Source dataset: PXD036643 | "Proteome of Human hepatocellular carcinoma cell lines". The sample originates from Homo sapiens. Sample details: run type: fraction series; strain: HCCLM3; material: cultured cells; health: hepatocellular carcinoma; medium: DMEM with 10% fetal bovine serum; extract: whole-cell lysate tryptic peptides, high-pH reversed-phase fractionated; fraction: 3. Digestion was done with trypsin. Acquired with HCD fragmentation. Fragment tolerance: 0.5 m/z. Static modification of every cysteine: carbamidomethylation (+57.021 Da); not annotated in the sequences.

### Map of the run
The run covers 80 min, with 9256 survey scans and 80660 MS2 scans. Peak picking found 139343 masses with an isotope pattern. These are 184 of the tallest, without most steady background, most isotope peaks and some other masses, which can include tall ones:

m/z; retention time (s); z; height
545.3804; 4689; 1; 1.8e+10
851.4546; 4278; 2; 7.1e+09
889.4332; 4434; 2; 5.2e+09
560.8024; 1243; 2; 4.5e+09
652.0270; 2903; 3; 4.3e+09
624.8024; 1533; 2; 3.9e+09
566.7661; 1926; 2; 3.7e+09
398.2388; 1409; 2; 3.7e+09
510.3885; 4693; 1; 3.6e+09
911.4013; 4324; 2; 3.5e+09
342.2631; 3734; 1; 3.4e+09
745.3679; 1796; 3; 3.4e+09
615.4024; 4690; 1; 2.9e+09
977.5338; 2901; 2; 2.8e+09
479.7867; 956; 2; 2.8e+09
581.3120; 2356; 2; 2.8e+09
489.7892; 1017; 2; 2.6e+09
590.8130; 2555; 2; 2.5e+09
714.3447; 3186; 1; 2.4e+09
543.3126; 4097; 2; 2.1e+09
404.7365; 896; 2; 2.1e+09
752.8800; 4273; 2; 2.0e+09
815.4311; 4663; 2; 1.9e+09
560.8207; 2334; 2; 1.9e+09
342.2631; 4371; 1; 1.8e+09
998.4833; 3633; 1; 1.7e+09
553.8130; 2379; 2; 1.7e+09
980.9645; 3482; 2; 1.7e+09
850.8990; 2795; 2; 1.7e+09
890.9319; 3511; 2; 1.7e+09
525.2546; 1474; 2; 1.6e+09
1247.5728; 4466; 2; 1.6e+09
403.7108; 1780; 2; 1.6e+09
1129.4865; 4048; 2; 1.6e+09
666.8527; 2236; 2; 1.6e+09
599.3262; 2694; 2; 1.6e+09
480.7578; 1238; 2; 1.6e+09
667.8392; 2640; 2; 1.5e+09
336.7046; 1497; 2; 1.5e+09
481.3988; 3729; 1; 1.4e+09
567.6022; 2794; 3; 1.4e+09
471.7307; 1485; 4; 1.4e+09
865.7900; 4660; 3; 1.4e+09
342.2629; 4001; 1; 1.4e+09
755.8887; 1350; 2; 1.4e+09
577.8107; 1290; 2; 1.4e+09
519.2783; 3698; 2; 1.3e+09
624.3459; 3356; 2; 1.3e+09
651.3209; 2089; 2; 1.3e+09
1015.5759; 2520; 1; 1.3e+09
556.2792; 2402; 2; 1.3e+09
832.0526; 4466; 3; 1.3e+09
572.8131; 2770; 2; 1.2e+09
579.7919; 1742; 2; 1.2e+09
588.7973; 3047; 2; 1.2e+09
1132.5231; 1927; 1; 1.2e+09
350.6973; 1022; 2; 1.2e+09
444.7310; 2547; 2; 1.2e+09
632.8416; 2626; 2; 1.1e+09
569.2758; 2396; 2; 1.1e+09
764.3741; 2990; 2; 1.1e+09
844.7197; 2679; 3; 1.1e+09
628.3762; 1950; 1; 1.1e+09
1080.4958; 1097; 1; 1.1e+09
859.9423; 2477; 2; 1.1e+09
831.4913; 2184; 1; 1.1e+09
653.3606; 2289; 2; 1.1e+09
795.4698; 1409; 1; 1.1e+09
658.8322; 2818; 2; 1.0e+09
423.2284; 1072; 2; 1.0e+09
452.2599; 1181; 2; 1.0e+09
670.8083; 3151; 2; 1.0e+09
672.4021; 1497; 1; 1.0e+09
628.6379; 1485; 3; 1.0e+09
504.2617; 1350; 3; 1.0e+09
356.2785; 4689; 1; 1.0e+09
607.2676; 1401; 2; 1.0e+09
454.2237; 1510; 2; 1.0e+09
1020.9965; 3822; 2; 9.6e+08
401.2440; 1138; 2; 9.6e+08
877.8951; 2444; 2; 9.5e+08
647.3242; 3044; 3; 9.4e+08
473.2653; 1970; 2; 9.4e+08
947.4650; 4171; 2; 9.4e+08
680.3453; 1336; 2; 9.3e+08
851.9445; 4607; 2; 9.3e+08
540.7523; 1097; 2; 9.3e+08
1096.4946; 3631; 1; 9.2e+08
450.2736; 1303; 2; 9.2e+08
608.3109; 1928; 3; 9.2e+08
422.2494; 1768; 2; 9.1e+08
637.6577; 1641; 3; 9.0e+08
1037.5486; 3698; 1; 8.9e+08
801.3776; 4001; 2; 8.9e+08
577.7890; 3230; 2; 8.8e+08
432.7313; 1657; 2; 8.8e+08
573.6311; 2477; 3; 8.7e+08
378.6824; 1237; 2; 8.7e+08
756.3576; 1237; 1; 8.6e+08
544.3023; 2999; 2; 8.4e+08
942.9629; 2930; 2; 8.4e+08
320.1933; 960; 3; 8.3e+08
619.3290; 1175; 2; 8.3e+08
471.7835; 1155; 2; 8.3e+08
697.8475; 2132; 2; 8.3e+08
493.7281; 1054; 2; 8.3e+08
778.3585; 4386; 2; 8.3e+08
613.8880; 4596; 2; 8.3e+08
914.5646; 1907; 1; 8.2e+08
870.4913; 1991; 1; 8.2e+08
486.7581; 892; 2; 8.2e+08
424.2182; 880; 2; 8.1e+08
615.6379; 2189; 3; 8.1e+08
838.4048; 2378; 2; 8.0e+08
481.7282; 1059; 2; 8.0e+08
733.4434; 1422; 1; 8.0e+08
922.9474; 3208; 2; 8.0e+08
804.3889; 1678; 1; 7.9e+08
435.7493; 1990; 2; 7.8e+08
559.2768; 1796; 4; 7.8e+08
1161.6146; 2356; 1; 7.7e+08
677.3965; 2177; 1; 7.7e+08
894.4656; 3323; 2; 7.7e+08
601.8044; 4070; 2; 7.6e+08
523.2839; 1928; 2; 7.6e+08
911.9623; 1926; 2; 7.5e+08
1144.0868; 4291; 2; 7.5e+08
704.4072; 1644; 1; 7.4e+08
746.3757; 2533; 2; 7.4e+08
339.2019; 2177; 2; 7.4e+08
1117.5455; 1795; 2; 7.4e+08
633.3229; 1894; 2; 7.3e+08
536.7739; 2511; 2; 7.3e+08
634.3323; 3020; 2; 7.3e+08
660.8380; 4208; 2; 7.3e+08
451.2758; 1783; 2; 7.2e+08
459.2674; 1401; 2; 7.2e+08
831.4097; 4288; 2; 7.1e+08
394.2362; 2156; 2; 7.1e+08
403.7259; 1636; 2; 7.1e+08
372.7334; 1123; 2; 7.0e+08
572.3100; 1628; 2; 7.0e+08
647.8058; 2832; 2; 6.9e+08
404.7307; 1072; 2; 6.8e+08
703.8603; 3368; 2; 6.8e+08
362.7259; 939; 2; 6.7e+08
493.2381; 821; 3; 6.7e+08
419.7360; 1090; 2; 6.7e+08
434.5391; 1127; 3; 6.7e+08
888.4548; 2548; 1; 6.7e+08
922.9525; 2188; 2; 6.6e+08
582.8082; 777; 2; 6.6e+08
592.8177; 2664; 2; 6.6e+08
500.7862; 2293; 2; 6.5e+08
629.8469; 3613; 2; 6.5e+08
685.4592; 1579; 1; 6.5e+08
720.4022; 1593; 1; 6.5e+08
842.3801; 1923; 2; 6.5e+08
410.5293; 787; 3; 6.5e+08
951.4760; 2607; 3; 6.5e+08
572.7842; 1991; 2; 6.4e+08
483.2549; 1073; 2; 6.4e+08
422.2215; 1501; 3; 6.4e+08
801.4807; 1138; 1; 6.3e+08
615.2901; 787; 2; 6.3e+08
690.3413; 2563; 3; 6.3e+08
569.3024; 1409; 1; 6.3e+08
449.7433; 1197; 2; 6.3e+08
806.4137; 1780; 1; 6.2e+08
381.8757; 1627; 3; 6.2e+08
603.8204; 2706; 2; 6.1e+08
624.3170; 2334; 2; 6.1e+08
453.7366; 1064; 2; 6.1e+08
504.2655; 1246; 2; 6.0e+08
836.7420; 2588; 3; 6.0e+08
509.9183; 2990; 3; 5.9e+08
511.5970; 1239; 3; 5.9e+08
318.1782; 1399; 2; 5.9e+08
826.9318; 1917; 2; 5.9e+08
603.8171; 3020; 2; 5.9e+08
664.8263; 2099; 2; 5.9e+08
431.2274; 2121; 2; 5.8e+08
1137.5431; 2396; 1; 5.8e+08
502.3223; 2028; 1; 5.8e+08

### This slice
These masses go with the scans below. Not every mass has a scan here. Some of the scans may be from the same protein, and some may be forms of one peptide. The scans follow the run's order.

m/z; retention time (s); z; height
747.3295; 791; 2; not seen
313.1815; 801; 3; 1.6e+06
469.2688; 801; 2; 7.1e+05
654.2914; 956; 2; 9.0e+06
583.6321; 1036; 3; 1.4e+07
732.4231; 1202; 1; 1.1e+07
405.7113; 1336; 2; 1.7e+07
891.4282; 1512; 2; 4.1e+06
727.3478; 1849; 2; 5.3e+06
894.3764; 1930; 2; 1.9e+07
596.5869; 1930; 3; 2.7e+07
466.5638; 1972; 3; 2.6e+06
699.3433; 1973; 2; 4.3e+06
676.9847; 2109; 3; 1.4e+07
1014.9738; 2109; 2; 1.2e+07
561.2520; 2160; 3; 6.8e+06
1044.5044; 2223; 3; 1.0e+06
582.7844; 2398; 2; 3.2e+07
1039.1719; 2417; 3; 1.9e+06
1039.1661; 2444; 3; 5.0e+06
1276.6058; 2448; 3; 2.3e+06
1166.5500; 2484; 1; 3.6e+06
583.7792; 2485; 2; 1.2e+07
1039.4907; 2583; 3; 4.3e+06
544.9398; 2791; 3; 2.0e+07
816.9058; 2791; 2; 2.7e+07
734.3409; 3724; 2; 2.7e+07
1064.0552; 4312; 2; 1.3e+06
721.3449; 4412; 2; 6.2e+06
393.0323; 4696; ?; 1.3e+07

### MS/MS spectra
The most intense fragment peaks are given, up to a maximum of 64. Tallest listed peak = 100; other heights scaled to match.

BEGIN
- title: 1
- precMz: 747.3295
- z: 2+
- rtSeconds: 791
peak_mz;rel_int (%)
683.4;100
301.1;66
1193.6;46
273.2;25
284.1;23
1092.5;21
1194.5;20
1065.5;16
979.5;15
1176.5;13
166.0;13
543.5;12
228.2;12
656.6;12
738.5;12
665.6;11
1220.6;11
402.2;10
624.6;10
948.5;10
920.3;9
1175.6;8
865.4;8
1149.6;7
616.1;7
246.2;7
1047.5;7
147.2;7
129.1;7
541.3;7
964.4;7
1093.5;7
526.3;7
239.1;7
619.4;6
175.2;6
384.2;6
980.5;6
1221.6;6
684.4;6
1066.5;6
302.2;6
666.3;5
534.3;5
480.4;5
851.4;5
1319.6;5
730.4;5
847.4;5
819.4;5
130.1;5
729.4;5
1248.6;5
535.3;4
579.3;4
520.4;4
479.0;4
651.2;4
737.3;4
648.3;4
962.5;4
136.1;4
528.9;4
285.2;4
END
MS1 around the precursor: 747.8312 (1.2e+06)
Candidate: no peptide assigned

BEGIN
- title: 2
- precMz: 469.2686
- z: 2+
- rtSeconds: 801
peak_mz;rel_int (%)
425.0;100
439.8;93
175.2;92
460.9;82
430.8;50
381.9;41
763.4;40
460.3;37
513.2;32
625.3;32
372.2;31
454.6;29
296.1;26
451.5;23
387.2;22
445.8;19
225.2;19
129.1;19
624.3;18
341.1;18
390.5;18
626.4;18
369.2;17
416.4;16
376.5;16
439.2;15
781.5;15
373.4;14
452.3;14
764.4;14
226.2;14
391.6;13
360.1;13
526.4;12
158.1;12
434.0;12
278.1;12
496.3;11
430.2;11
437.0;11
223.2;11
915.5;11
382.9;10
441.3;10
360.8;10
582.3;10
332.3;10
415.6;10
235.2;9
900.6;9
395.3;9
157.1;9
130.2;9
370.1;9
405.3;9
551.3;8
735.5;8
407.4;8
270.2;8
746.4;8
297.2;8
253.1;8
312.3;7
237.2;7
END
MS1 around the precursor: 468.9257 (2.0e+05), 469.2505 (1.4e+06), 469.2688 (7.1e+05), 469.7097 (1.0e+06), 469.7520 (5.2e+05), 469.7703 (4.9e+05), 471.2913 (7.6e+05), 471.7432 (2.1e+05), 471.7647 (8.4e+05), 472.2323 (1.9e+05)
Candidate: RLQDLHR (confidence 95%)
Protein: Kinesin-like protein KIF16B (KIF16B, Q96L93)
Peaks accounted for:
  175.2 y1 +R
  312.3 y2 +H
  425.0 y3 +L
  781.5 y6 +LQD
  270.2 b2 +RL
  513.2 b4 +QD
  763.4 b6 +LH
  157.1 y1-H2O
  158.1 y1-NH3
  407.4 y3-H2O
  253.1 b2-NH3
  496.3 b4-NH3
  746.4 b6-NH3
  129.1 a1
  460.3 prec-H2O(2+)
  764.4 b6 isotope

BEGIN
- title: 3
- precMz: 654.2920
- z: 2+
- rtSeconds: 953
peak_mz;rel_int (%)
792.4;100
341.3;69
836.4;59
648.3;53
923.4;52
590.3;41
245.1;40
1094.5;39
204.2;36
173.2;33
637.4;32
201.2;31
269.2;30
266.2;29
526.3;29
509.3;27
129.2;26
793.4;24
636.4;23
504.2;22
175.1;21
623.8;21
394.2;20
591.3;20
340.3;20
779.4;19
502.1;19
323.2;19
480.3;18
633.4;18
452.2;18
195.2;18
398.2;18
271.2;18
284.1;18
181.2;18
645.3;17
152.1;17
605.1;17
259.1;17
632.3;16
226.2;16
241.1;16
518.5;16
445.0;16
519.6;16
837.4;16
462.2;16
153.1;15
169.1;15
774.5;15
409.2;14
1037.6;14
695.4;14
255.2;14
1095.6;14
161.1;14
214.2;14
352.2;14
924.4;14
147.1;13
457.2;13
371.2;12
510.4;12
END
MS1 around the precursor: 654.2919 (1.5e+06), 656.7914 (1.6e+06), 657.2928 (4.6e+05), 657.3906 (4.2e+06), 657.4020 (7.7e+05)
Candidate: GGVGNSGMGSYHGK (confidence 99%)
Protein: Aldehyde dehydrogenase, dimeric NADP-preferring (ALDH3A1, P30838)
Peaks accounted for:
  147.1 y1 +K
  204.2 y2 +G
  341.3 y3 +H
  504.2 y4 +Y
  591.3 y5 +S
  648.3 y6 +G
  779.4 y7 +M
  836.4 y8 +G
  923.4 y9 +S
  462.2 y9(2+)
  1037.6 y10 +N
  1094.5 y11 +G
  214.2 b3 +GGV
  271.2 b4 +G
  129.2 y1-H2O
  323.2 y3-H2O
  632.3 a8
  645.3 prec-H2O(2+)
  837.4 y8 isotope
  924.4 y9 isotope
  1095.6 y11 isotope

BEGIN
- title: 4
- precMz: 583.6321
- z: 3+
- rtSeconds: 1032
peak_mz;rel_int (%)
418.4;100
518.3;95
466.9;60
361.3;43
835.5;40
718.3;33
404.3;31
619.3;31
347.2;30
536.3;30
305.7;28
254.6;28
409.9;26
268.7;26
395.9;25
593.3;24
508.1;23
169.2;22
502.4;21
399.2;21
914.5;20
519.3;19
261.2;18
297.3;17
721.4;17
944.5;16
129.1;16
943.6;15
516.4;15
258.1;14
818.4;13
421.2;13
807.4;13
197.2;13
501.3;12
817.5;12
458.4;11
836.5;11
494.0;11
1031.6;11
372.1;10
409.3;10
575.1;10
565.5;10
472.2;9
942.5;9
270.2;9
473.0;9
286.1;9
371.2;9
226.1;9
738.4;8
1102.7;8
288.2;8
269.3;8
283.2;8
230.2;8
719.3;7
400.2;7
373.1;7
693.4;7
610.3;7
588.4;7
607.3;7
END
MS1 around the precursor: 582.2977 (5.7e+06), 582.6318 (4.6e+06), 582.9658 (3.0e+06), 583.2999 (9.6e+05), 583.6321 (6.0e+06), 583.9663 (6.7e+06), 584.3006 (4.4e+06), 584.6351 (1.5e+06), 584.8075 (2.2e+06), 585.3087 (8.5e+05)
Candidate: RELHGQNPVVTPCNK (confidence 99%)
Protein: Cleavage and polyadenylation specificity factor subunit 6 (CPSF6, Q16630)
Peaks accounted for:
  261.2 y2 +NK
  421.2 y3 +C
  518.3 y4 +P
  619.3 y5 +T
  718.3 y6 +V
  817.5 y7 +V
  914.5 y8 +P
  286.1 b2 +RE
  399.2 b3 +L
  536.3 b4 +H
  268.7 b4(2+)
  593.3 b5 +G
  297.3 b5(2+)
  721.4 b6 +Q
  361.3 b6(2+)
  835.5 b7 +N
  418.4 b7(2+)
  466.9 b8(2+) +P
  1031.6 b9 +V
  516.4 b9(2+)
  818.4 b7-NH3
  258.1 a2
  371.2 a3
  693.4 a6
  129.1 a1 or y1-H2O
  409.3 y7(2+) or b7-H2O(2+)
  719.3 y6 isotope
  836.5 b7 isotope

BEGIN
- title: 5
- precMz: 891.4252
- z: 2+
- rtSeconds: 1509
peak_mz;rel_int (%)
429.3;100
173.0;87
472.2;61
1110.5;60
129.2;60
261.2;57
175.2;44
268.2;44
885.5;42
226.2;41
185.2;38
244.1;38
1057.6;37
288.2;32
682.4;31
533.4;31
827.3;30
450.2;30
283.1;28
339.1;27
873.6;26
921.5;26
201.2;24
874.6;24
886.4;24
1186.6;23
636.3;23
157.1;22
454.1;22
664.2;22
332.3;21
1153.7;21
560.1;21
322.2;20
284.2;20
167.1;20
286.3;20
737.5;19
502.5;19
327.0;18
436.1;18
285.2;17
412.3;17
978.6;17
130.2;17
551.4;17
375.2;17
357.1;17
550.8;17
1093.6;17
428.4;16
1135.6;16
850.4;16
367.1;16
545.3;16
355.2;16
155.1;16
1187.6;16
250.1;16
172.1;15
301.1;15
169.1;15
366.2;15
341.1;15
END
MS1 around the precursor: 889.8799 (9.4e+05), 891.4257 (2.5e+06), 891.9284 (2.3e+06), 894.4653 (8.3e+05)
Candidate: SLPSTADPSHQTMPANK (confidence 85%); or anything else (confidence 15%)
Protein: SPATS2-like protein (SPATS2L, Q9NUQ6)
Peaks accounted for:
  261.2 y2 +NK
  332.3 y3 +A
  429.3 y4 +P
  560.1 y5 +M
  1110.5 y10
  201.2 b2 +SL
  129.2 y1-H2O
  412.3 y4-NH3
  367.1 b4-H2O
  173.0 a2
  357.1 a4
  1093.6 y10-NH3 or a11

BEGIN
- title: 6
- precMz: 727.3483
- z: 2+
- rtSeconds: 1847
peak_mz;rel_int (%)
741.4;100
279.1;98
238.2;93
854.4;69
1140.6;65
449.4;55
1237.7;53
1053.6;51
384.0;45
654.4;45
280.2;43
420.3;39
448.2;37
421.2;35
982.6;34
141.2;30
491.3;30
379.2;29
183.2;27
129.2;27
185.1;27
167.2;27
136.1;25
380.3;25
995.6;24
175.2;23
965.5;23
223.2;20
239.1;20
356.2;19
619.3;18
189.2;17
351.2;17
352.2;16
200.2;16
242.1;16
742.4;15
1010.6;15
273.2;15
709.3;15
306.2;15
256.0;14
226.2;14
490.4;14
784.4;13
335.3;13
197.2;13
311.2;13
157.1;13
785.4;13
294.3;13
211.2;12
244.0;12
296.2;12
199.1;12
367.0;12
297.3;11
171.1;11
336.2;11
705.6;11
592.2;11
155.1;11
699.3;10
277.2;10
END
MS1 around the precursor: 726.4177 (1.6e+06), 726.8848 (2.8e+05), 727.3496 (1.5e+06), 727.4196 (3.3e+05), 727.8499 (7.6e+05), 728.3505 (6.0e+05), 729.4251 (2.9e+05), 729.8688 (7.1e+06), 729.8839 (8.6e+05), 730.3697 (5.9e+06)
Candidate: SEPSAQLSYASTGR (confidence 99%)
Protein: Exocyst complex component 4 (EXOC4, Q96A65)
Peaks accounted for:
  175.2 y1 +R
  420.3 y4 +STG
  491.3 y5 +A
  654.4 y6 +Y
  741.4 y7 +S
  854.4 y8 +L
  982.6 y9 +Q
  1053.6 y10 +A
  1140.6 y11 +S
  1237.7 y12 +P
  619.3 y12(2+)
  157.1 y1-H2O
  965.5 y9-NH3
  199.1 b2-H2O
  296.2 b3-H2O
  189.2 a2
  136.1 Imm-Y
  742.4 y7 isotope

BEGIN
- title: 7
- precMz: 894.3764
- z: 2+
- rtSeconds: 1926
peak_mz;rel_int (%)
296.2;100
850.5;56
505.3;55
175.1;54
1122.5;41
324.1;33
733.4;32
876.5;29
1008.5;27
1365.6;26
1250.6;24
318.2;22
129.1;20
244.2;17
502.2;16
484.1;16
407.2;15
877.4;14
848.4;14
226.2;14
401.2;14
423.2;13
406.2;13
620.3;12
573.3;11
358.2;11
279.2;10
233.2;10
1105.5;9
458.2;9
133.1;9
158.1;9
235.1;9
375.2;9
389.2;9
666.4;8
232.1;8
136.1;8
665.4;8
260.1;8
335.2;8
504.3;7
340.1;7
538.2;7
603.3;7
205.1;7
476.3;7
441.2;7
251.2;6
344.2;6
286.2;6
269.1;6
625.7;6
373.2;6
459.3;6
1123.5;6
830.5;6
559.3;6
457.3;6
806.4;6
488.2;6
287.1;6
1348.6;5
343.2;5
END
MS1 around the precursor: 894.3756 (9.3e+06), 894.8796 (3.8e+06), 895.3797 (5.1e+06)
Candidate: CYVDKNCDLDVACR (confidence 99%)
Protein: Aldehyde dehydrogenase, dimeric NADP-preferring (ALDH3A1, P30838)
Peaks accounted for:
  175.1 y1 +R
  335.2 y2 +C
  406.2 y3 +A
  505.3 y4 +V
  620.3 y5 +D
  733.4 y6 +L
  848.4 y7 +D
  1008.5 y8 +C
  1122.5 y9 +N
  1250.6 y10 +K
  625.7 y10(2+)
  1365.6 y11 +D
  324.1 b2 +CY
  423.2 b3 +V
  538.2 b4 +D
  666.4 b5 +K
  158.1 y1-NH3
  318.2 y2-NH3
  389.2 y3-NH3
  488.2 y4-NH3
  603.3 y5-NH3
  830.5 y7-H2O
  1105.5 y9-NH3
  1348.6 y11-NH3
  133.1 a1
  296.2 a2
  136.1 Imm-Y
  1123.5 y9 isotope

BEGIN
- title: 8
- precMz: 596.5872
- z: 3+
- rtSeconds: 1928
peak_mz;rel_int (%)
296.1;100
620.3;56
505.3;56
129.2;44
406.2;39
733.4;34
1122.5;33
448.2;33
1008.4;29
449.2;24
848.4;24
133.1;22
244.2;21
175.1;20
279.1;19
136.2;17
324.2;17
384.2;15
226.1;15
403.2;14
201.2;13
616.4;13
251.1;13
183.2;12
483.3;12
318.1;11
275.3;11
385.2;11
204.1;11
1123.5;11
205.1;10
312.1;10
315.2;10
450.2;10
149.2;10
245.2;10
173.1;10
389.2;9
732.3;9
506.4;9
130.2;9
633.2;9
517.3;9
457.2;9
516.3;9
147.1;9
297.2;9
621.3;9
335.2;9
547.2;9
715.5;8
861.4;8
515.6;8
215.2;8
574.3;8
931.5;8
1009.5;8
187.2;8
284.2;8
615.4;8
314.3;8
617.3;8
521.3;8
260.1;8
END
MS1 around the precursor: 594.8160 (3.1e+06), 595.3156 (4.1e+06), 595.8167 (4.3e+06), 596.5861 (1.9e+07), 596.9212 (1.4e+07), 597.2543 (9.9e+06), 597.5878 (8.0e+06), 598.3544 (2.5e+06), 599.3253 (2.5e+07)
Same neutral mass as scan 7, in a different charge state and at about the same time. Recurring here: that scan's y2, y3, y4, y5, y6, y7, y8 and y9.
Candidate: CYVDKNCDLDVACR (confidence 99%)
Protein: Aldehyde dehydrogenase, dimeric NADP-preferring (ALDH3A1, P30838)
Peaks accounted for:
  175.1 y1 +R
  335.2 y2 +C
  406.2 y3 +A
  505.3 y4 +V
  620.3 y5 +D
  733.4 y6 +L
  848.4 y7 +D
  1008.4 y8 +C
  1122.5 y9 +N
  324.2 b2 +CY
  318.1 y2-NH3
  389.2 y3-NH3
  633.2 b10-H2O(2+)
  133.1 a1
  296.1 a2
  136.2 Imm-Y
  506.4 y4 isotope
  621.3 y5 isotope
  1009.5 y8 isotope
  1123.5 y9 isotope

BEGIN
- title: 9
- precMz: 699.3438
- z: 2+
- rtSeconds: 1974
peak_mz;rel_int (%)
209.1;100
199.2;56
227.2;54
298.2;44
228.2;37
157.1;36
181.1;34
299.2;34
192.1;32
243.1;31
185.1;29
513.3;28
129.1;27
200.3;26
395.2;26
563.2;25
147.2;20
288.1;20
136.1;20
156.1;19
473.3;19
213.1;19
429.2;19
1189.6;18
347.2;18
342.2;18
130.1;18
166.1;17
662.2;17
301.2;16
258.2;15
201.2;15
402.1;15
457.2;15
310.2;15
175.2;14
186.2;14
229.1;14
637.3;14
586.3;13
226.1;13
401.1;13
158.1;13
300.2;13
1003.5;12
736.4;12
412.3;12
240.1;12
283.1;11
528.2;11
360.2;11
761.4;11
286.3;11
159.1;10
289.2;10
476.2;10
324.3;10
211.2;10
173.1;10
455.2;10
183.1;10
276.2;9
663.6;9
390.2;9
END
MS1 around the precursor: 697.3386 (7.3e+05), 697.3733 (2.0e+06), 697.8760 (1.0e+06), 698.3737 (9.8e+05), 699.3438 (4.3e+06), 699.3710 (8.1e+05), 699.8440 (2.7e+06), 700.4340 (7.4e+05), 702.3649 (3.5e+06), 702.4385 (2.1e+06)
Candidate: AHWNQVVSEAEK (confidence 99%)
Protein: All trans-polyprenyl-diphosphate synthase PDSS2 (PDSS2, Q86YH6)
Peaks accounted for:
  147.2 y1 +K
  276.2 y2 +E
  347.2 y3 +A
  476.2 y4 +E
  563.2 y5 +S
  662.2 y6 +V
  761.4 y7 +V
  1003.5 y9 +NQ
  1189.6 y10 +W
  209.1 b2 +AH
  395.2 b3 +W
  637.3 b5 +NQ
  736.4 b6 +V
  129.1 y1-H2O
  258.2 y2-H2O
  181.1 a2
  159.1 Imm-W

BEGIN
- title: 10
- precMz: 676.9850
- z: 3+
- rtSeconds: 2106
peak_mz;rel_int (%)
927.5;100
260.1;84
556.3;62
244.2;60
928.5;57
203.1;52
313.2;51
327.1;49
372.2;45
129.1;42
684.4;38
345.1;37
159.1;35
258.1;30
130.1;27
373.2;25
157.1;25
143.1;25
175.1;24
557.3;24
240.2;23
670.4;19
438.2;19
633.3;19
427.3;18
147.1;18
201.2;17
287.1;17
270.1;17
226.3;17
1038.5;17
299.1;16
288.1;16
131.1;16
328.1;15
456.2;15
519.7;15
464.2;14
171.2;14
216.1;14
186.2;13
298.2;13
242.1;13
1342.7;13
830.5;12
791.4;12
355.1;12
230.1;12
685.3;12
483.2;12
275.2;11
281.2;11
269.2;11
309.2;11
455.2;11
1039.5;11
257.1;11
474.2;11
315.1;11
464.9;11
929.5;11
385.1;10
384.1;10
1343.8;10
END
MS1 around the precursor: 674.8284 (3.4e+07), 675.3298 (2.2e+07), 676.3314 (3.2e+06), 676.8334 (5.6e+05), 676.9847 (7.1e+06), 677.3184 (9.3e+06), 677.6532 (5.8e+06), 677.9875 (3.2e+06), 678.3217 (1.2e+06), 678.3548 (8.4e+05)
Candidate: SDGLQWSAEQPCNPSKPK (confidence 99%)
Protein: SPATS2-like protein (SPATS2L, Q9NUQ6)
Peaks accounted for:
  147.1 y1 +K
  244.2 y2 +P
  372.2 y3 +K
  556.3 y5 +PS
  670.4 y6 +N
  830.5 y7 +C
  927.5 y8 +P
  464.2 y8(2+)
  1342.7 y12
  203.1 b2 +SD
  260.1 b3 +G
  129.1 y1-H2O
  1038.5 y9-NH3
  355.1 b4-H2O
  483.2 b5-H2O
  175.1 a2
  159.1 Imm-W
  557.3 y5 isotope
  928.5 y8 isotope
  1039.5 y9-NH3 isotope
  1343.8 y12 isotope

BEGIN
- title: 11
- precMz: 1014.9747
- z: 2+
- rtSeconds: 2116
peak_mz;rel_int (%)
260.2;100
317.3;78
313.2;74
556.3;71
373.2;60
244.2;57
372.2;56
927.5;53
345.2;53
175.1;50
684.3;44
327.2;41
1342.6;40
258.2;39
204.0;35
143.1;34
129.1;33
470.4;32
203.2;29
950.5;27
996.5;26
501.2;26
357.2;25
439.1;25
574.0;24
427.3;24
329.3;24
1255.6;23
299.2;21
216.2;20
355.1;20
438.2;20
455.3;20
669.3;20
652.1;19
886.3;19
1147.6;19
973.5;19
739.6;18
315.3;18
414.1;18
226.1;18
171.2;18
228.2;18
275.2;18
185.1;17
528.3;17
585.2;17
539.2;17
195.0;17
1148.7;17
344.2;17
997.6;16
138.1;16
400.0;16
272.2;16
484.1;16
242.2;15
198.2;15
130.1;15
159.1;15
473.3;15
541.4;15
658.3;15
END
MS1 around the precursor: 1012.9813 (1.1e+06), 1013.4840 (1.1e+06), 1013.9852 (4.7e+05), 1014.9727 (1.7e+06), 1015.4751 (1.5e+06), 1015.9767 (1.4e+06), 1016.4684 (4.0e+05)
Same neutral mass as scan 10, at another charge and at about the same time. Recurring here: that scan's b2, b3, y2, y3, y5, y8 and y12.
Candidate: SDGLQWSAEQPCNPSKPK (confidence 99%)
Protein: SPATS2-like protein (SPATS2L, Q9NUQ6)
Peaks accounted for:
  244.2 y2 +PK
  372.2 y3 +K
  556.3 y5 +PS
  927.5 y8 +PCN
  528.3 y9(2+) +Q
  1255.6 y11 +AE
  1342.6 y12 +S
  203.2 b2 +SD
  260.2 b3 +G
  373.2 b4 +L
  501.2 b5 +Q
  129.1 y1-H2O
  226.1 y2-H2O
  185.1 b2-H2O
  355.1 b4-H2O
  484.1 b5-NH3
  669.3 b6-H2O
  175.1 a2
  345.2 a4
  473.3 a5
  159.1 Imm-W

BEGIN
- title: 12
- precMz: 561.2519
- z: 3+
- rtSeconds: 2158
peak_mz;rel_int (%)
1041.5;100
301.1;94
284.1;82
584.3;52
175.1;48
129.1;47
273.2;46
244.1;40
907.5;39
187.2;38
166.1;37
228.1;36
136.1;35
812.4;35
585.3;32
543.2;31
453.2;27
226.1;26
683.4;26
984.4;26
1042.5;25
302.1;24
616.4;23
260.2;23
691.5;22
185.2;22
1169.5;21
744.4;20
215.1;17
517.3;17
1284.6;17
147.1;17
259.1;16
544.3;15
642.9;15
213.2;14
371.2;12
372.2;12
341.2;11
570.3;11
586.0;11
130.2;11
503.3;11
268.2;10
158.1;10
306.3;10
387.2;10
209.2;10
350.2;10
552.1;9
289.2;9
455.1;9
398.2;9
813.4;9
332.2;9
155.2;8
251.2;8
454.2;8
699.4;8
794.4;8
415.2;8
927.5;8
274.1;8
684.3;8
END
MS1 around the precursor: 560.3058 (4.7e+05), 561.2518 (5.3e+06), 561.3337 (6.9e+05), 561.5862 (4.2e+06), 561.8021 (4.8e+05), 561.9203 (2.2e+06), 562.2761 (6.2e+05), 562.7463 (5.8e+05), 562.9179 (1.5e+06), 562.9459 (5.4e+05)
Candidate: YHPDKGGDEVMFMR (confidence 99%)
Protein: Translocation protein SEC63 homolog (SEC63, Q9UGP8)
Peaks accounted for:
  175.1 y1 +R
  306.3 y2 +M
  453.2 y3 +F
  584.3 y4 +M
  683.4 y5 +V
  812.4 y6 +E
  927.5 y7 +D
  984.4 y8 +G
  1041.5 y9 +G
  1169.5 y10 +K
  1284.6 y11 +D
  642.9 y11(2+)
  691.5 y12(2+) +P
  301.1 b2 +YH
  398.2 b3 +P
  503.3 b13(3+)
  158.1 y1-NH3
  289.2 y2-NH3
  794.4 y6-H2O
  273.2 a2
  136.1 Imm-Y
  454.2 y3 isotope
  684.3 y5 isotope
  813.4 y6 isotope
  1042.5 y9 isotope

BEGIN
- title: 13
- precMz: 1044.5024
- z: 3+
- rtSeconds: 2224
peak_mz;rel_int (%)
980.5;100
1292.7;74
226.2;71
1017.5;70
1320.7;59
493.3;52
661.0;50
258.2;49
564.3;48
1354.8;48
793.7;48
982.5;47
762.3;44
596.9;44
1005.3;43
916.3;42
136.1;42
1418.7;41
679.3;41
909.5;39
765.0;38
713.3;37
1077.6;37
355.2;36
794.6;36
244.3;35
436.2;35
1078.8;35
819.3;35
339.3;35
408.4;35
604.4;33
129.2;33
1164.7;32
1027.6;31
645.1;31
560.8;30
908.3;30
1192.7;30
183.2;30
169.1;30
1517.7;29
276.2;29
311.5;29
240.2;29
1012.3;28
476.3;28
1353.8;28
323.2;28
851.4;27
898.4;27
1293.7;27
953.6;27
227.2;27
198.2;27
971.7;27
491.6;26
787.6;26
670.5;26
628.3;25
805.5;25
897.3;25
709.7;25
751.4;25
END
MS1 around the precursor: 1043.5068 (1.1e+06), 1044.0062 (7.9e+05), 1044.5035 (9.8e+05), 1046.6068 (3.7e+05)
Candidate: DKVERPEAGPLQPQPPQIQNGPM[+15.9949]NGCEK picked at isotope +1 (confidence 45%); or DKVERPEAGPLQPQPPQIQN[+0.9840]GPM[+15.9949]NGCEK (confidence 30%); or DKVERPEAGPLQPQPPQIQNGPM[+15.9949]N[+0.9840]GCEK (confidence 10%); or anything else (confidence 15%)
The 1 Da shift has two readings: isotope or deamidation.
Protein: SPATS2-like protein (SPATS2L, Q9NUQ6)
Fragments explained for the leading candidate:
  276.2 y2 +EK
  436.2 y3 +C
  493.3 y4 +G
  851.4 y7 +PM[+15.9949]N
  908.3 y8 +G
  793.7 y14(2+)
  244.3 b2 +DK
  628.3 b5 +VER
  982.5 b9
  1192.7 b11 +PL
  596.9 b11(2+)
  1320.7 b12 +Q
  709.7 b13(2+) +P
  129.2 y1-H2O
  476.3 y4-NH3
  226.2 b2-H2O
  661.0 b12(2+) or b18(3+)

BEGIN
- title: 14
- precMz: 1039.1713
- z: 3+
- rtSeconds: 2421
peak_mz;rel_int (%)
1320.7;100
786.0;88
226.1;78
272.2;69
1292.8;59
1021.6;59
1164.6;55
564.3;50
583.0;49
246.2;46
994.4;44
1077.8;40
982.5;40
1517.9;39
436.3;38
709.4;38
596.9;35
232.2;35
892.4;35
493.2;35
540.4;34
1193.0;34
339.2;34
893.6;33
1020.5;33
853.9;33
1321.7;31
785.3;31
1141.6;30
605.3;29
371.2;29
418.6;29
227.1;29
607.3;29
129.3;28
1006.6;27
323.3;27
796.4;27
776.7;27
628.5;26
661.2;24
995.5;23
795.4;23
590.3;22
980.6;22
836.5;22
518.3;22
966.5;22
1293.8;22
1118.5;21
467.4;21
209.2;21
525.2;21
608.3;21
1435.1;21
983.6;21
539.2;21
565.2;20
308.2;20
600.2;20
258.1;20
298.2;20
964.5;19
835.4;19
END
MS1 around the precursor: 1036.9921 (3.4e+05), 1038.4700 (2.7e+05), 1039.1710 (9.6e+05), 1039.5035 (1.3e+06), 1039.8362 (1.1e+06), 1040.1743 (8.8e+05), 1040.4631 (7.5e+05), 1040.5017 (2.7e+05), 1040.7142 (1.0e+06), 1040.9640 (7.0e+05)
Candidate: DKVERPEAGPLQPQPPQIQNGPMNGCEK picked at isotope +1 (confidence 65%); or DKVERPEAGPLQPQPPQIQN[+0.9840]GPMNGCEK (confidence 25%)
The 1 Da shift has two readings: isotope or deamidation.
Protein: SPATS2-like protein (SPATS2L, Q9NUQ6)
Fragments explained for the leading candidate:
  436.3 y3 +CEK
  493.2 y4 +G
  607.3 y5 +N
  835.4 y7 +PM
  892.4 y8 +G
  1006.6 y9 +N
  785.3 y14(2+)
  628.5 b5
  982.5 b9
  540.4 b10(2+) +P
  596.9 b11(2+) +L
  1320.7 b12 +Q
  709.4 b13(2+) +P
  129.3 y1-H2O
  258.1 y2-H2O
  590.3 y5-NH3
  226.1 b2-H2O
  836.5 b7-H2O
  964.5 b9-H2O
  661.2 b18(3+) or b12(2+)
  983.6 b9 isotope
  1321.7 b12 isotope

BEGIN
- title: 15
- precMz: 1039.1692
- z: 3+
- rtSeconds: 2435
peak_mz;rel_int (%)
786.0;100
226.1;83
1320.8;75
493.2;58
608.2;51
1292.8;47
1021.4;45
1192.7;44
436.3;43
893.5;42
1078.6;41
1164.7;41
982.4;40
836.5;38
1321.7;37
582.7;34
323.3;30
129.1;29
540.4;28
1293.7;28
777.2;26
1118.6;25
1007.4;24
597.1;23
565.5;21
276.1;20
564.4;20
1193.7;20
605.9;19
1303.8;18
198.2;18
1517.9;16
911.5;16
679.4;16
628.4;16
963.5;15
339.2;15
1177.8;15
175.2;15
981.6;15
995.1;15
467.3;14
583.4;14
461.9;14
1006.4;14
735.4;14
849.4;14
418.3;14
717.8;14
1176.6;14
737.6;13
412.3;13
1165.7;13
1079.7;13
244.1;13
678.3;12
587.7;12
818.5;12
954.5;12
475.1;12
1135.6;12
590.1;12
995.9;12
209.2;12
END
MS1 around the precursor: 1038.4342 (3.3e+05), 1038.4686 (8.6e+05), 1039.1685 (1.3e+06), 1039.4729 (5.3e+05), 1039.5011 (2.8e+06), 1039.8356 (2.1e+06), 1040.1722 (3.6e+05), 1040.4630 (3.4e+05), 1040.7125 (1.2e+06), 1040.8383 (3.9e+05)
Candidate: DKVERPEAGPLQPQPPQIQNGPMN[+0.9840]GCEK (confidence 98%)
Protein: SPATS2-like protein (SPATS2L, Q9NUQ6)
Peaks accounted for:
  276.1 y2 +EK
  436.3 y3 +C
  493.2 y4 +G
  608.2 y5 +N[+0.9840]
  836.5 y7 +PM
  893.5 y8 +G
  1007.4 y9 +N
  1135.6 y10 +Q
  737.6 y13(2+) +PQI
  786.0 y14(2+) +P
  244.1 b2 +DK
  628.4 b5 +VER
  982.4 b9
  540.4 b10(2+) +P
  1192.7 b11 +L
  597.1 b11(2+)
  1320.8 b12 +Q
  129.1 y1-H2O
  818.5 y7-H2O
  1118.6 y10-NH3
  226.1 b2-H2O
  1164.7 a11
  1292.8 a12
  1193.7 b11 isotope
  1321.7 b12 isotope

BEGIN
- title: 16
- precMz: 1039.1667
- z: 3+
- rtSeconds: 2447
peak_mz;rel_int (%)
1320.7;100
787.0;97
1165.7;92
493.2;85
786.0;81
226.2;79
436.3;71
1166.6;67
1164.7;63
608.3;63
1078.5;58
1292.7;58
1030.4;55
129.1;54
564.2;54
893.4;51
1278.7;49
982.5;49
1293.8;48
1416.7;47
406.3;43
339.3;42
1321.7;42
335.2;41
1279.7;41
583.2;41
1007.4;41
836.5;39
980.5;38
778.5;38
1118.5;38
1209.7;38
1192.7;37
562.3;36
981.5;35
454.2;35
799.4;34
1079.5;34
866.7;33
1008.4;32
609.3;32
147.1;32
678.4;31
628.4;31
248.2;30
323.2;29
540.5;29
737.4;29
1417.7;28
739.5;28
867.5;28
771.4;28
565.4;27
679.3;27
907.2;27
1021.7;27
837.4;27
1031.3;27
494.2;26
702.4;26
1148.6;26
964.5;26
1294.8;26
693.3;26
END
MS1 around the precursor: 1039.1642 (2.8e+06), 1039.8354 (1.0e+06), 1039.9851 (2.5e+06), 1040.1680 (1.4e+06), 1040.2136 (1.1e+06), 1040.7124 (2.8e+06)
The same precursor as scan 15 and at about the same time. Shared peaks include that scan's b12, y3, y4, y5, y8, y9, y13(2+) and y14(2+).
Candidate: DKVERPEAGPLQPQPPQIQNGPMN[+0.9840]GCEK (confidence 95%)
Protein: SPATS2-like protein (SPATS2L, Q9NUQ6)
Peaks accounted for:
  147.1 y1 +K
  436.3 y3 +CE
  493.2 y4 +G
  608.3 y5 +N[+0.9840]
  893.4 y8 +GPM
  1007.4 y9 +N
  737.4 y13(2+)
  786.0 y14(2+) +P
  628.4 b5
  982.5 b9
  540.5 b10(2+) +P
  1192.7 b11 +L
  1320.7 b12 +Q
  129.1 y1-H2O
  226.2 b2-H2O
  964.5 b9-H2O
  836.5 y7 or b7-H2O
  494.2 y4 isotope
  609.3 y5 isotope
  1008.4 y9 isotope
  1321.7 b12 isotope

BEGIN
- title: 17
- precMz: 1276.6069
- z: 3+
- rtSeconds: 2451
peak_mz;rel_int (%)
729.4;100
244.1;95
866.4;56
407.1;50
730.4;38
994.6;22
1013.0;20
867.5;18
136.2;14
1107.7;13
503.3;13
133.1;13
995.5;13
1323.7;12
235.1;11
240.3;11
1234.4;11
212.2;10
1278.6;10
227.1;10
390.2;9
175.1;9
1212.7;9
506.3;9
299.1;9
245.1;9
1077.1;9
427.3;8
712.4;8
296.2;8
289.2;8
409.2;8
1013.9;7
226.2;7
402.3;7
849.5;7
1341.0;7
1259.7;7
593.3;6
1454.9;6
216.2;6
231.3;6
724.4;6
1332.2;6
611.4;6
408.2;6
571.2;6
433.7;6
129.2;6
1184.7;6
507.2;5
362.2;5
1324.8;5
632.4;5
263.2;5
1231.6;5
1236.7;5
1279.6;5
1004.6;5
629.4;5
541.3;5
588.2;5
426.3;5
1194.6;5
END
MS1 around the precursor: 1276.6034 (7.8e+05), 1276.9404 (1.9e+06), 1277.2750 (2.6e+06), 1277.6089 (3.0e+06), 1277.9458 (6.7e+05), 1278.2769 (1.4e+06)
Candidate: DQYVNPNSQTTLGQEKPSEQEMSEIKHPETINR (confidence 99%)
Protein: Brefeldin A-inhibited guanine nucleotide-exchange protein 1 (ARFGEF1, Q9Y6D6)
Peaks accounted for:
  175.1 y1 +R
  289.2 y2 +N
  402.3 y3 +I
  503.3 y4 +T
  632.4 y5 +E
  729.4 y6 +P
  866.4 y7 +H
  433.7 y7(2+)
  1107.7 y9 +IK
  1236.7 y10 +E
  1323.7 y11 +S
  1454.9 y12 +M
  1013.0 y17(2+)
  1077.1 y18(2+) +K
  1234.4 y21(2+) +GQE
  244.1 b2 +DQ
  407.1 b3 +Y
  506.3 b4 +V
  712.4 y6-NH3
  849.5 y7-NH3
  1332.2 y23-H2O(2+)
  226.2 b2-H2O
  227.1 b2-NH3
  390.2 b3-NH3
  1231.6 b11-NH3
  216.2 a2
  994.6 y8 or b18(2+)
  136.2 Imm-Y
  408.2 b3 isotope
  730.4 y6 isotope
  867.5 y7 isotope
  1324.8 y11 isotope

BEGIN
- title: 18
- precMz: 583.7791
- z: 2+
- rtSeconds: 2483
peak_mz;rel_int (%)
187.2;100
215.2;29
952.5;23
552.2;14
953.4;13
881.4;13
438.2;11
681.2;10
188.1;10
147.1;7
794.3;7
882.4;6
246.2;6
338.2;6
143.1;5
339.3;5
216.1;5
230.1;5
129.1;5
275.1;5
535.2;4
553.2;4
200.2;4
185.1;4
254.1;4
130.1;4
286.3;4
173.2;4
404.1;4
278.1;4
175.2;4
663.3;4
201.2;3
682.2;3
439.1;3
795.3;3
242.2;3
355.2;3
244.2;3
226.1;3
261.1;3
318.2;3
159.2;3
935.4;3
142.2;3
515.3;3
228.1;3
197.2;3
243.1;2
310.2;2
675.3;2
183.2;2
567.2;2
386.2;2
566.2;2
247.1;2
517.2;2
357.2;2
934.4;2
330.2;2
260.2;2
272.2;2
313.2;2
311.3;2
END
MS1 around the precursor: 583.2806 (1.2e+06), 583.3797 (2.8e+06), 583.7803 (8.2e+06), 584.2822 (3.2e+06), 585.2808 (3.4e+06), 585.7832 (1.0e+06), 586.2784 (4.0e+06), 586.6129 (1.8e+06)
Candidate: TLASLENCMK (confidence 99%)
Protein: Translocation protein SEC63 homolog (SEC63, Q9UGP8)
Peaks accounted for:
  147.1 y1 +K
  278.1 y2 +M
  438.2 y3 +C
  552.2 y4 +N
  681.2 y5 +E
  794.3 y6 +L
  881.4 y7 +S
  952.5 y8 +A
  215.2 b2 +TL
  286.3 b3 +A
  129.1 y1-H2O
  260.2 y2-H2O
  261.1 y2-NH3
  535.2 y4-NH3
  663.3 y5-H2O
  934.4 y8-H2O
  935.4 y8-NH3
  197.2 b2-H2O
  355.2 b4-H2O
  187.2 a2
  439.1 y3 isotope
  553.2 y4 isotope
  682.2 y5 isotope
  795.3 y6 isotope
  882.4 y7 isotope
  953.4 y8 isotope

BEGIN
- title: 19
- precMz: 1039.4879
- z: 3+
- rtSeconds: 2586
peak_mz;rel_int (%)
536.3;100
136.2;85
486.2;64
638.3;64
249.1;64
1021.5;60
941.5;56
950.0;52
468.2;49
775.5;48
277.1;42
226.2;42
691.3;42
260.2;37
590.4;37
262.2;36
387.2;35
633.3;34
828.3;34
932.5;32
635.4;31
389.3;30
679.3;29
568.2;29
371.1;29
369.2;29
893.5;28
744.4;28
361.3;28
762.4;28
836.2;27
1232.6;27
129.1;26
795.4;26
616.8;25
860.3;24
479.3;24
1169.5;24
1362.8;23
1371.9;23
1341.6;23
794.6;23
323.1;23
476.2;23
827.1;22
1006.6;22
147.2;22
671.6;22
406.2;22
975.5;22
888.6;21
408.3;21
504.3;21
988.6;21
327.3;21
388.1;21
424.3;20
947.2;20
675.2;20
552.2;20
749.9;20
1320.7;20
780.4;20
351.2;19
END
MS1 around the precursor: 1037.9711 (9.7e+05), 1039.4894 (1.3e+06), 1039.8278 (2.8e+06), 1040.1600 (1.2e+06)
Candidate: YLPPQTVDHISQEHEGDLDLHTNDVDK picked at isotope +1 (confidence 80%); or YLPPQ[+0.9840]TVDHISQEHEGDLDLHTNDVDK (confidence 5%); or anything else (confidence 15%)
The 1 Da shift has two readings: isotope or deamidation.
Protein: Brefeldin A-inhibited guanine nucleotide-exchange protein 1 (ARFGEF1, Q9Y6D6)
Fragments explained for the leading candidate:
  147.2 y1 +K
  262.2 y2 +D
  361.3 y3 +V
  476.2 y4 +D
  590.4 y5 +N
  691.3 y6 +T
  828.3 y7 +H
  941.5 y8 +L
  1169.5 y10 +LD
  1341.6 y12 +GD
  671.6 y12(2+)
  1371.9 y24(2+)
  947.2 y25(3+) +P
  277.1 b2 +YL
  1320.7 b23(2+)
  129.1 y1-H2O
  795.4 y14-H2O(2+)
  1021.5 b18-H2O(2+)
  249.1 a2
  136.2 Imm-Y

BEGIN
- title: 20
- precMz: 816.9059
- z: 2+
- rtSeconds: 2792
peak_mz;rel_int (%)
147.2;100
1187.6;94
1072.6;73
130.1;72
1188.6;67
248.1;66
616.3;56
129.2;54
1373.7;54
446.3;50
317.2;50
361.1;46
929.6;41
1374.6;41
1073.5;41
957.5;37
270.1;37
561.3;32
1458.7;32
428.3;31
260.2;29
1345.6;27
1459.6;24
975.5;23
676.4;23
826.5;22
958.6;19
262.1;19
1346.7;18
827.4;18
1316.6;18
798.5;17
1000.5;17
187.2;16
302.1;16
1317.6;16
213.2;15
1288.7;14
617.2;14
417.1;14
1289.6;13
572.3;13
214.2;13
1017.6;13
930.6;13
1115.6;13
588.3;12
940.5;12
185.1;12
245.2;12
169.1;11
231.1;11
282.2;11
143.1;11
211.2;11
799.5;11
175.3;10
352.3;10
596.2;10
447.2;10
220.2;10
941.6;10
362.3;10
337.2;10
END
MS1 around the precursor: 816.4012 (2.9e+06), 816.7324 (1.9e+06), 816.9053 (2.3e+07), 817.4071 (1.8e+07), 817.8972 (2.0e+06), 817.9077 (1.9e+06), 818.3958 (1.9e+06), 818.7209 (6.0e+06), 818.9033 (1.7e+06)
Candidate: SCLVRPLMN[+0.9840]DEGLK (confidence 99%)
Protein: Aldehyde dehydrogenase, dimeric NADP-preferring (ALDH3A1, P30838)
Peaks accounted for:
  147.2 y1 +K
  260.2 y2 +L
  317.2 y3 +G
  446.3 y4 +E
  561.3 y5 +D
  676.4 y6 +N[+0.9840]
  1017.6 y9 +PLM
  248.1 b2 +SC
  361.1 b3 +L
  616.3 b5 +VR
  826.5 b7 +PL
  957.5 b8 +M
  1072.6 b9 +N[+0.9840]
  1187.6 b10 +D
  1316.6 b11 +E
  1373.7 b12 +G
  129.2 y1-H2O
  130.1 y1-NH3
  428.3 y4-H2O
  1000.5 y9-NH3
  231.1 b2-NH3
  940.5 b8-NH3
  220.2 a2
  588.3 a5
  798.5 a7
  1288.7 a11
  1345.6 a12
  362.3 b3 isotope
  447.2 y4 isotope
  617.2 b5 isotope
  958.6 b8 isotope
  1073.5 b9 isotope
  1188.6 b10 isotope
  1317.6 b11 isotope
  1374.6 b12 isotope

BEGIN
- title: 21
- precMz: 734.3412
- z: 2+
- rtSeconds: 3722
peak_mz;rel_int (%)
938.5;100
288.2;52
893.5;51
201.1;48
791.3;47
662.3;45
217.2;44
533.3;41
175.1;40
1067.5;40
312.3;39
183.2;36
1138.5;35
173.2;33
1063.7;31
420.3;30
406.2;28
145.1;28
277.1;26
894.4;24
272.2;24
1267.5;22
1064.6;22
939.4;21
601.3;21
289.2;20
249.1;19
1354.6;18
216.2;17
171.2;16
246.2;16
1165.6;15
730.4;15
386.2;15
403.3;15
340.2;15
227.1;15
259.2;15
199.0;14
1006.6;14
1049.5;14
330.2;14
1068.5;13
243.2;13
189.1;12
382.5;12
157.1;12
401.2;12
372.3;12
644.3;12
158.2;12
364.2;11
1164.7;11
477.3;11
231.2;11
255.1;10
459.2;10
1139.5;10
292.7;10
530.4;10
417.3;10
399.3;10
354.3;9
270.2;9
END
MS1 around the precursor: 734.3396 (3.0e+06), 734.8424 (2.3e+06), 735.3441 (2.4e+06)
Candidate: LSEAEFEEIMNR (confidence 99%)
Protein: Cleavage and polyadenylation specificity factor subunit 6 (CPSF6, Q16630)
Peaks accounted for:
  175.1 y1 +R
  289.2 y2 +N
  420.3 y3 +M
  533.3 y4 +I
  662.3 y5 +E
  791.3 y6 +E
  938.5 y7 +F
  1067.5 y8 +E
  1138.5 y9 +A
  1267.5 y10 +E
  1354.6 y11 +S
  201.1 b2 +LS
  330.2 b3 +E
  401.2 b4 +A
  157.1 y1-H2O
  644.3 y5-H2O
  1049.5 y8-H2O
  173.2 a2
  939.4 y7 isotope
  1068.5 y8 isotope
  1139.5 y9 isotope

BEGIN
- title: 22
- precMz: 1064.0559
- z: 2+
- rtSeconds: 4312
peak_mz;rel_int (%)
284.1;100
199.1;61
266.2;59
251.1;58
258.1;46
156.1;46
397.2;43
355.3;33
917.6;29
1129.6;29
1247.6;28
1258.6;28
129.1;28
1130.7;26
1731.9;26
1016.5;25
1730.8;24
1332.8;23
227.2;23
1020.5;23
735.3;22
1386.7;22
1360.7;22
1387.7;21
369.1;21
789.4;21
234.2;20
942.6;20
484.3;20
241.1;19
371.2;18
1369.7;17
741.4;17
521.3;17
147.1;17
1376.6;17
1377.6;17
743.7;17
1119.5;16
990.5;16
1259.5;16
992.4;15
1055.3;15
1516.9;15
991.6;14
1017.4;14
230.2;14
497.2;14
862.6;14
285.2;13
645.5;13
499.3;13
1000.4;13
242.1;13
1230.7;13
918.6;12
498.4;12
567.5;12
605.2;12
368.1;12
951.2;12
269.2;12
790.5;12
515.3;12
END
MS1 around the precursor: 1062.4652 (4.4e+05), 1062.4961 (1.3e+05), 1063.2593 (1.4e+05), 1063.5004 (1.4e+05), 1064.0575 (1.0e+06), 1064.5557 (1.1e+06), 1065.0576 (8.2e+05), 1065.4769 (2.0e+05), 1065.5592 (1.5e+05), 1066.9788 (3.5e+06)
Candidate: LIQEQEQELVGALAADLHK plus a sodium ion in place of a proton (+21.982 Da), site not determined (confidence 90%)
Protein: Aldehyde dehydrogenase, dimeric NADP-preferring (ALDH3A1, P30838)
Peaks accounted for:
  147.1 y1 +K
  284.1 y2 +H
  397.2 y3 +L
  605.2 y5 +AD[+21.9819]
  789.4 y7 +LA
  917.6 y9 +GA
  1016.5 y10 +V
  1129.6 y11 +L
  1258.6 y12 +E
  1386.7 y13 +Q
  951.2 y17(2+)
  227.2 b2 +LI
  355.3 b3 +Q
  484.3 b4 +E
  741.4 b6 +QE
  1730.8 b16
  129.1 y1-H2O
  266.2 y2-H2O
  1369.7 y13-NH3
  199.1 a2
  1055.3 prec-H2O(2+)
  790.5 y7 isotope
  918.6 y9 isotope
  1017.4 y10 isotope
  1259.5 y12 isotope
  1387.7 y13 isotope
  1731.9 b16 isotope

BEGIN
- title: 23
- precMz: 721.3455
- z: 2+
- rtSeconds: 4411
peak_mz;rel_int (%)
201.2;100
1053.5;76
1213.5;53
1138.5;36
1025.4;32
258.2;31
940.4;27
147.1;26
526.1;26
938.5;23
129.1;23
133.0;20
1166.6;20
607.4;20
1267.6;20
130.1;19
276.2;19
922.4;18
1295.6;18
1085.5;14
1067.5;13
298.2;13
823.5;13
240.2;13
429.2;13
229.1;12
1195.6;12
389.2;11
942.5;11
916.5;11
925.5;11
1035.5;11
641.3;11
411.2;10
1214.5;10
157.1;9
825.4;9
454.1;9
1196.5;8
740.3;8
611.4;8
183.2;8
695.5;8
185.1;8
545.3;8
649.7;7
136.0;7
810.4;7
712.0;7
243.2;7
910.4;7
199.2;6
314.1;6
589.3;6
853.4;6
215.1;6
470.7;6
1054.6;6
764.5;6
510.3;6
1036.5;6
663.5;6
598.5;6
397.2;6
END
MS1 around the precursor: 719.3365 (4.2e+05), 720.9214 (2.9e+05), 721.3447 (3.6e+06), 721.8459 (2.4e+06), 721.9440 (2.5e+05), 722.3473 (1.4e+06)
Candidate: KM[+15.9949]YDDAIEAIEK (confidence 99%)
Protein: Mannosyl-oligosaccharide 1,2-alpha-mannosidase IB (MAN1A2, O60476)
Peaks accounted for:
  147.1 y1 +K
  389.2 y3 +IE
  589.3 y5 +EA
  740.3 b6
  853.4 b7 +I
  1053.5 b9 +EA
  1295.6 b11 +IE
  129.1 y1-H2O
  258.2 b2-H2O
  1035.5 b9-H2O
  411.2 a3
  641.3 a5
  1025.4 a9
  1138.5 a10
  1267.6 a11
  276.2 b2 or y2
  1166.6 y10 or b10
  136.0 Imm-Y
  1054.6 b9 isotope

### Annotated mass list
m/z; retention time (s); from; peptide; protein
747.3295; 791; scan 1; not assigned; -
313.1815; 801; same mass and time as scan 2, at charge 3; RLQDLHR; KIF16B
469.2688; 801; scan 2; RLQDLHR; KIF16B
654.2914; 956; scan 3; GGVGNSGMGSYHGK; ALDH3A1
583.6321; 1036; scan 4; RELHGQNPVVTPCNK; CPSF6
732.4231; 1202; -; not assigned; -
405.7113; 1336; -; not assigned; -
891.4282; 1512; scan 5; SLPSTADPSHQTMPANK; SPATS2L
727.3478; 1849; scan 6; SEPSAQLSYASTGR; EXOC4
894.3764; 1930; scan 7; CYVDKNCDLDVACR; ALDH3A1
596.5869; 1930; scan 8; CYVDKNCDLDVACR; ALDH3A1
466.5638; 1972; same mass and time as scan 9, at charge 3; AHWNQVVSEAEK; PDSS2
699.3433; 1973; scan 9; AHWNQVVSEAEK; PDSS2
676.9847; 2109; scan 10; SDGLQWSAEQPCNPSKPK; SPATS2L
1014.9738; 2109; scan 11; SDGLQWSAEQPCNPSKPK; SPATS2L
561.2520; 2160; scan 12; YHPDKGGDEVMFMR; SEC63
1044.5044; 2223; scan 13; DKVERPEAGPLQPQPPQIQNGPM[+15.9949]NGCEK picked at isotope +1 (uncertain); SPATS2L
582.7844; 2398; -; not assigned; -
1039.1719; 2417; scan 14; DKVERPEAGPLQPQPPQIQNGPMNGCEK picked at isotope +1 (uncertain); SPATS2L
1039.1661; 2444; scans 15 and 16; DKVERPEAGPLQPQPPQIQNGPMN[+0.9840]GCEK; SPATS2L
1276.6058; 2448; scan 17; DQYVNPNSQTTLGQEKPSEQEMSEIKHPETINR; ARFGEF1
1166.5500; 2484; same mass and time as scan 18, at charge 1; TLASLENCMK; SEC63
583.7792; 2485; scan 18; TLASLENCMK; SEC63
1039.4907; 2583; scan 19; YLPPQTVDHISQEHEGDLDLHTNDVDK picked at isotope +1 (uncertain); ARFGEF1
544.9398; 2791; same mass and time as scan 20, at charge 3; SCLVRPLMN[+0.9840]DEGLK; ALDH3A1
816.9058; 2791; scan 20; SCLVRPLMN[+0.9840]DEGLK; ALDH3A1
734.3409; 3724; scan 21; LSEAEFEEIMNR; CPSF6
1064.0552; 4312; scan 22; LIQEQEQELVGALAADLHK with a sodium ion in place of a proton (+21.982 Da); the site is not settled; ALDH3A1
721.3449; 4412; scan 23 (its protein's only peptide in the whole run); KM[+15.9949]YDDAIEAIEK; MAN1A2 (rests on one peptide)
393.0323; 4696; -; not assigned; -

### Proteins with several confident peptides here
- Scans 3, 7, 8, 20 and 22: 4 peptides of Aldehyde dehydrogenase, dimeric NADP-preferring (ALDH3A1, P30838). These scans cover residues 36-54, 217-230, 403-416 and 427-440 of its 453 residues.
- Scans 4 and 21: 2 peptides of Cleavage and polyadenylation specificity factor subunit 6 (CPSF6, Q16630). These scans cover residues 147-161 and 409-420 of its 551 residues.
- Scans 5, 10, 11, 13, 14, 15 and 16: 3 peptides of SPATS2-like protein (SPATS2L, Q9NUQ6). These scans cover residues 86-113, 174-191 and 410-426 of its 558 residues.
- Scans 12 and 18: 2 peptides of Translocation protein SEC63 homolog (SEC63, Q9UGP8). These scans cover residues 131-144 and 359-368 of its 760 residues.
- Scans 17 and 19: 2 peptides of Brefeldin A-inhibited guanine nucleotide-exchange protein 1 (ARFGEF1, Q9Y6D6). These scans cover residues 248-274 and 629-661 of its 1849 residues.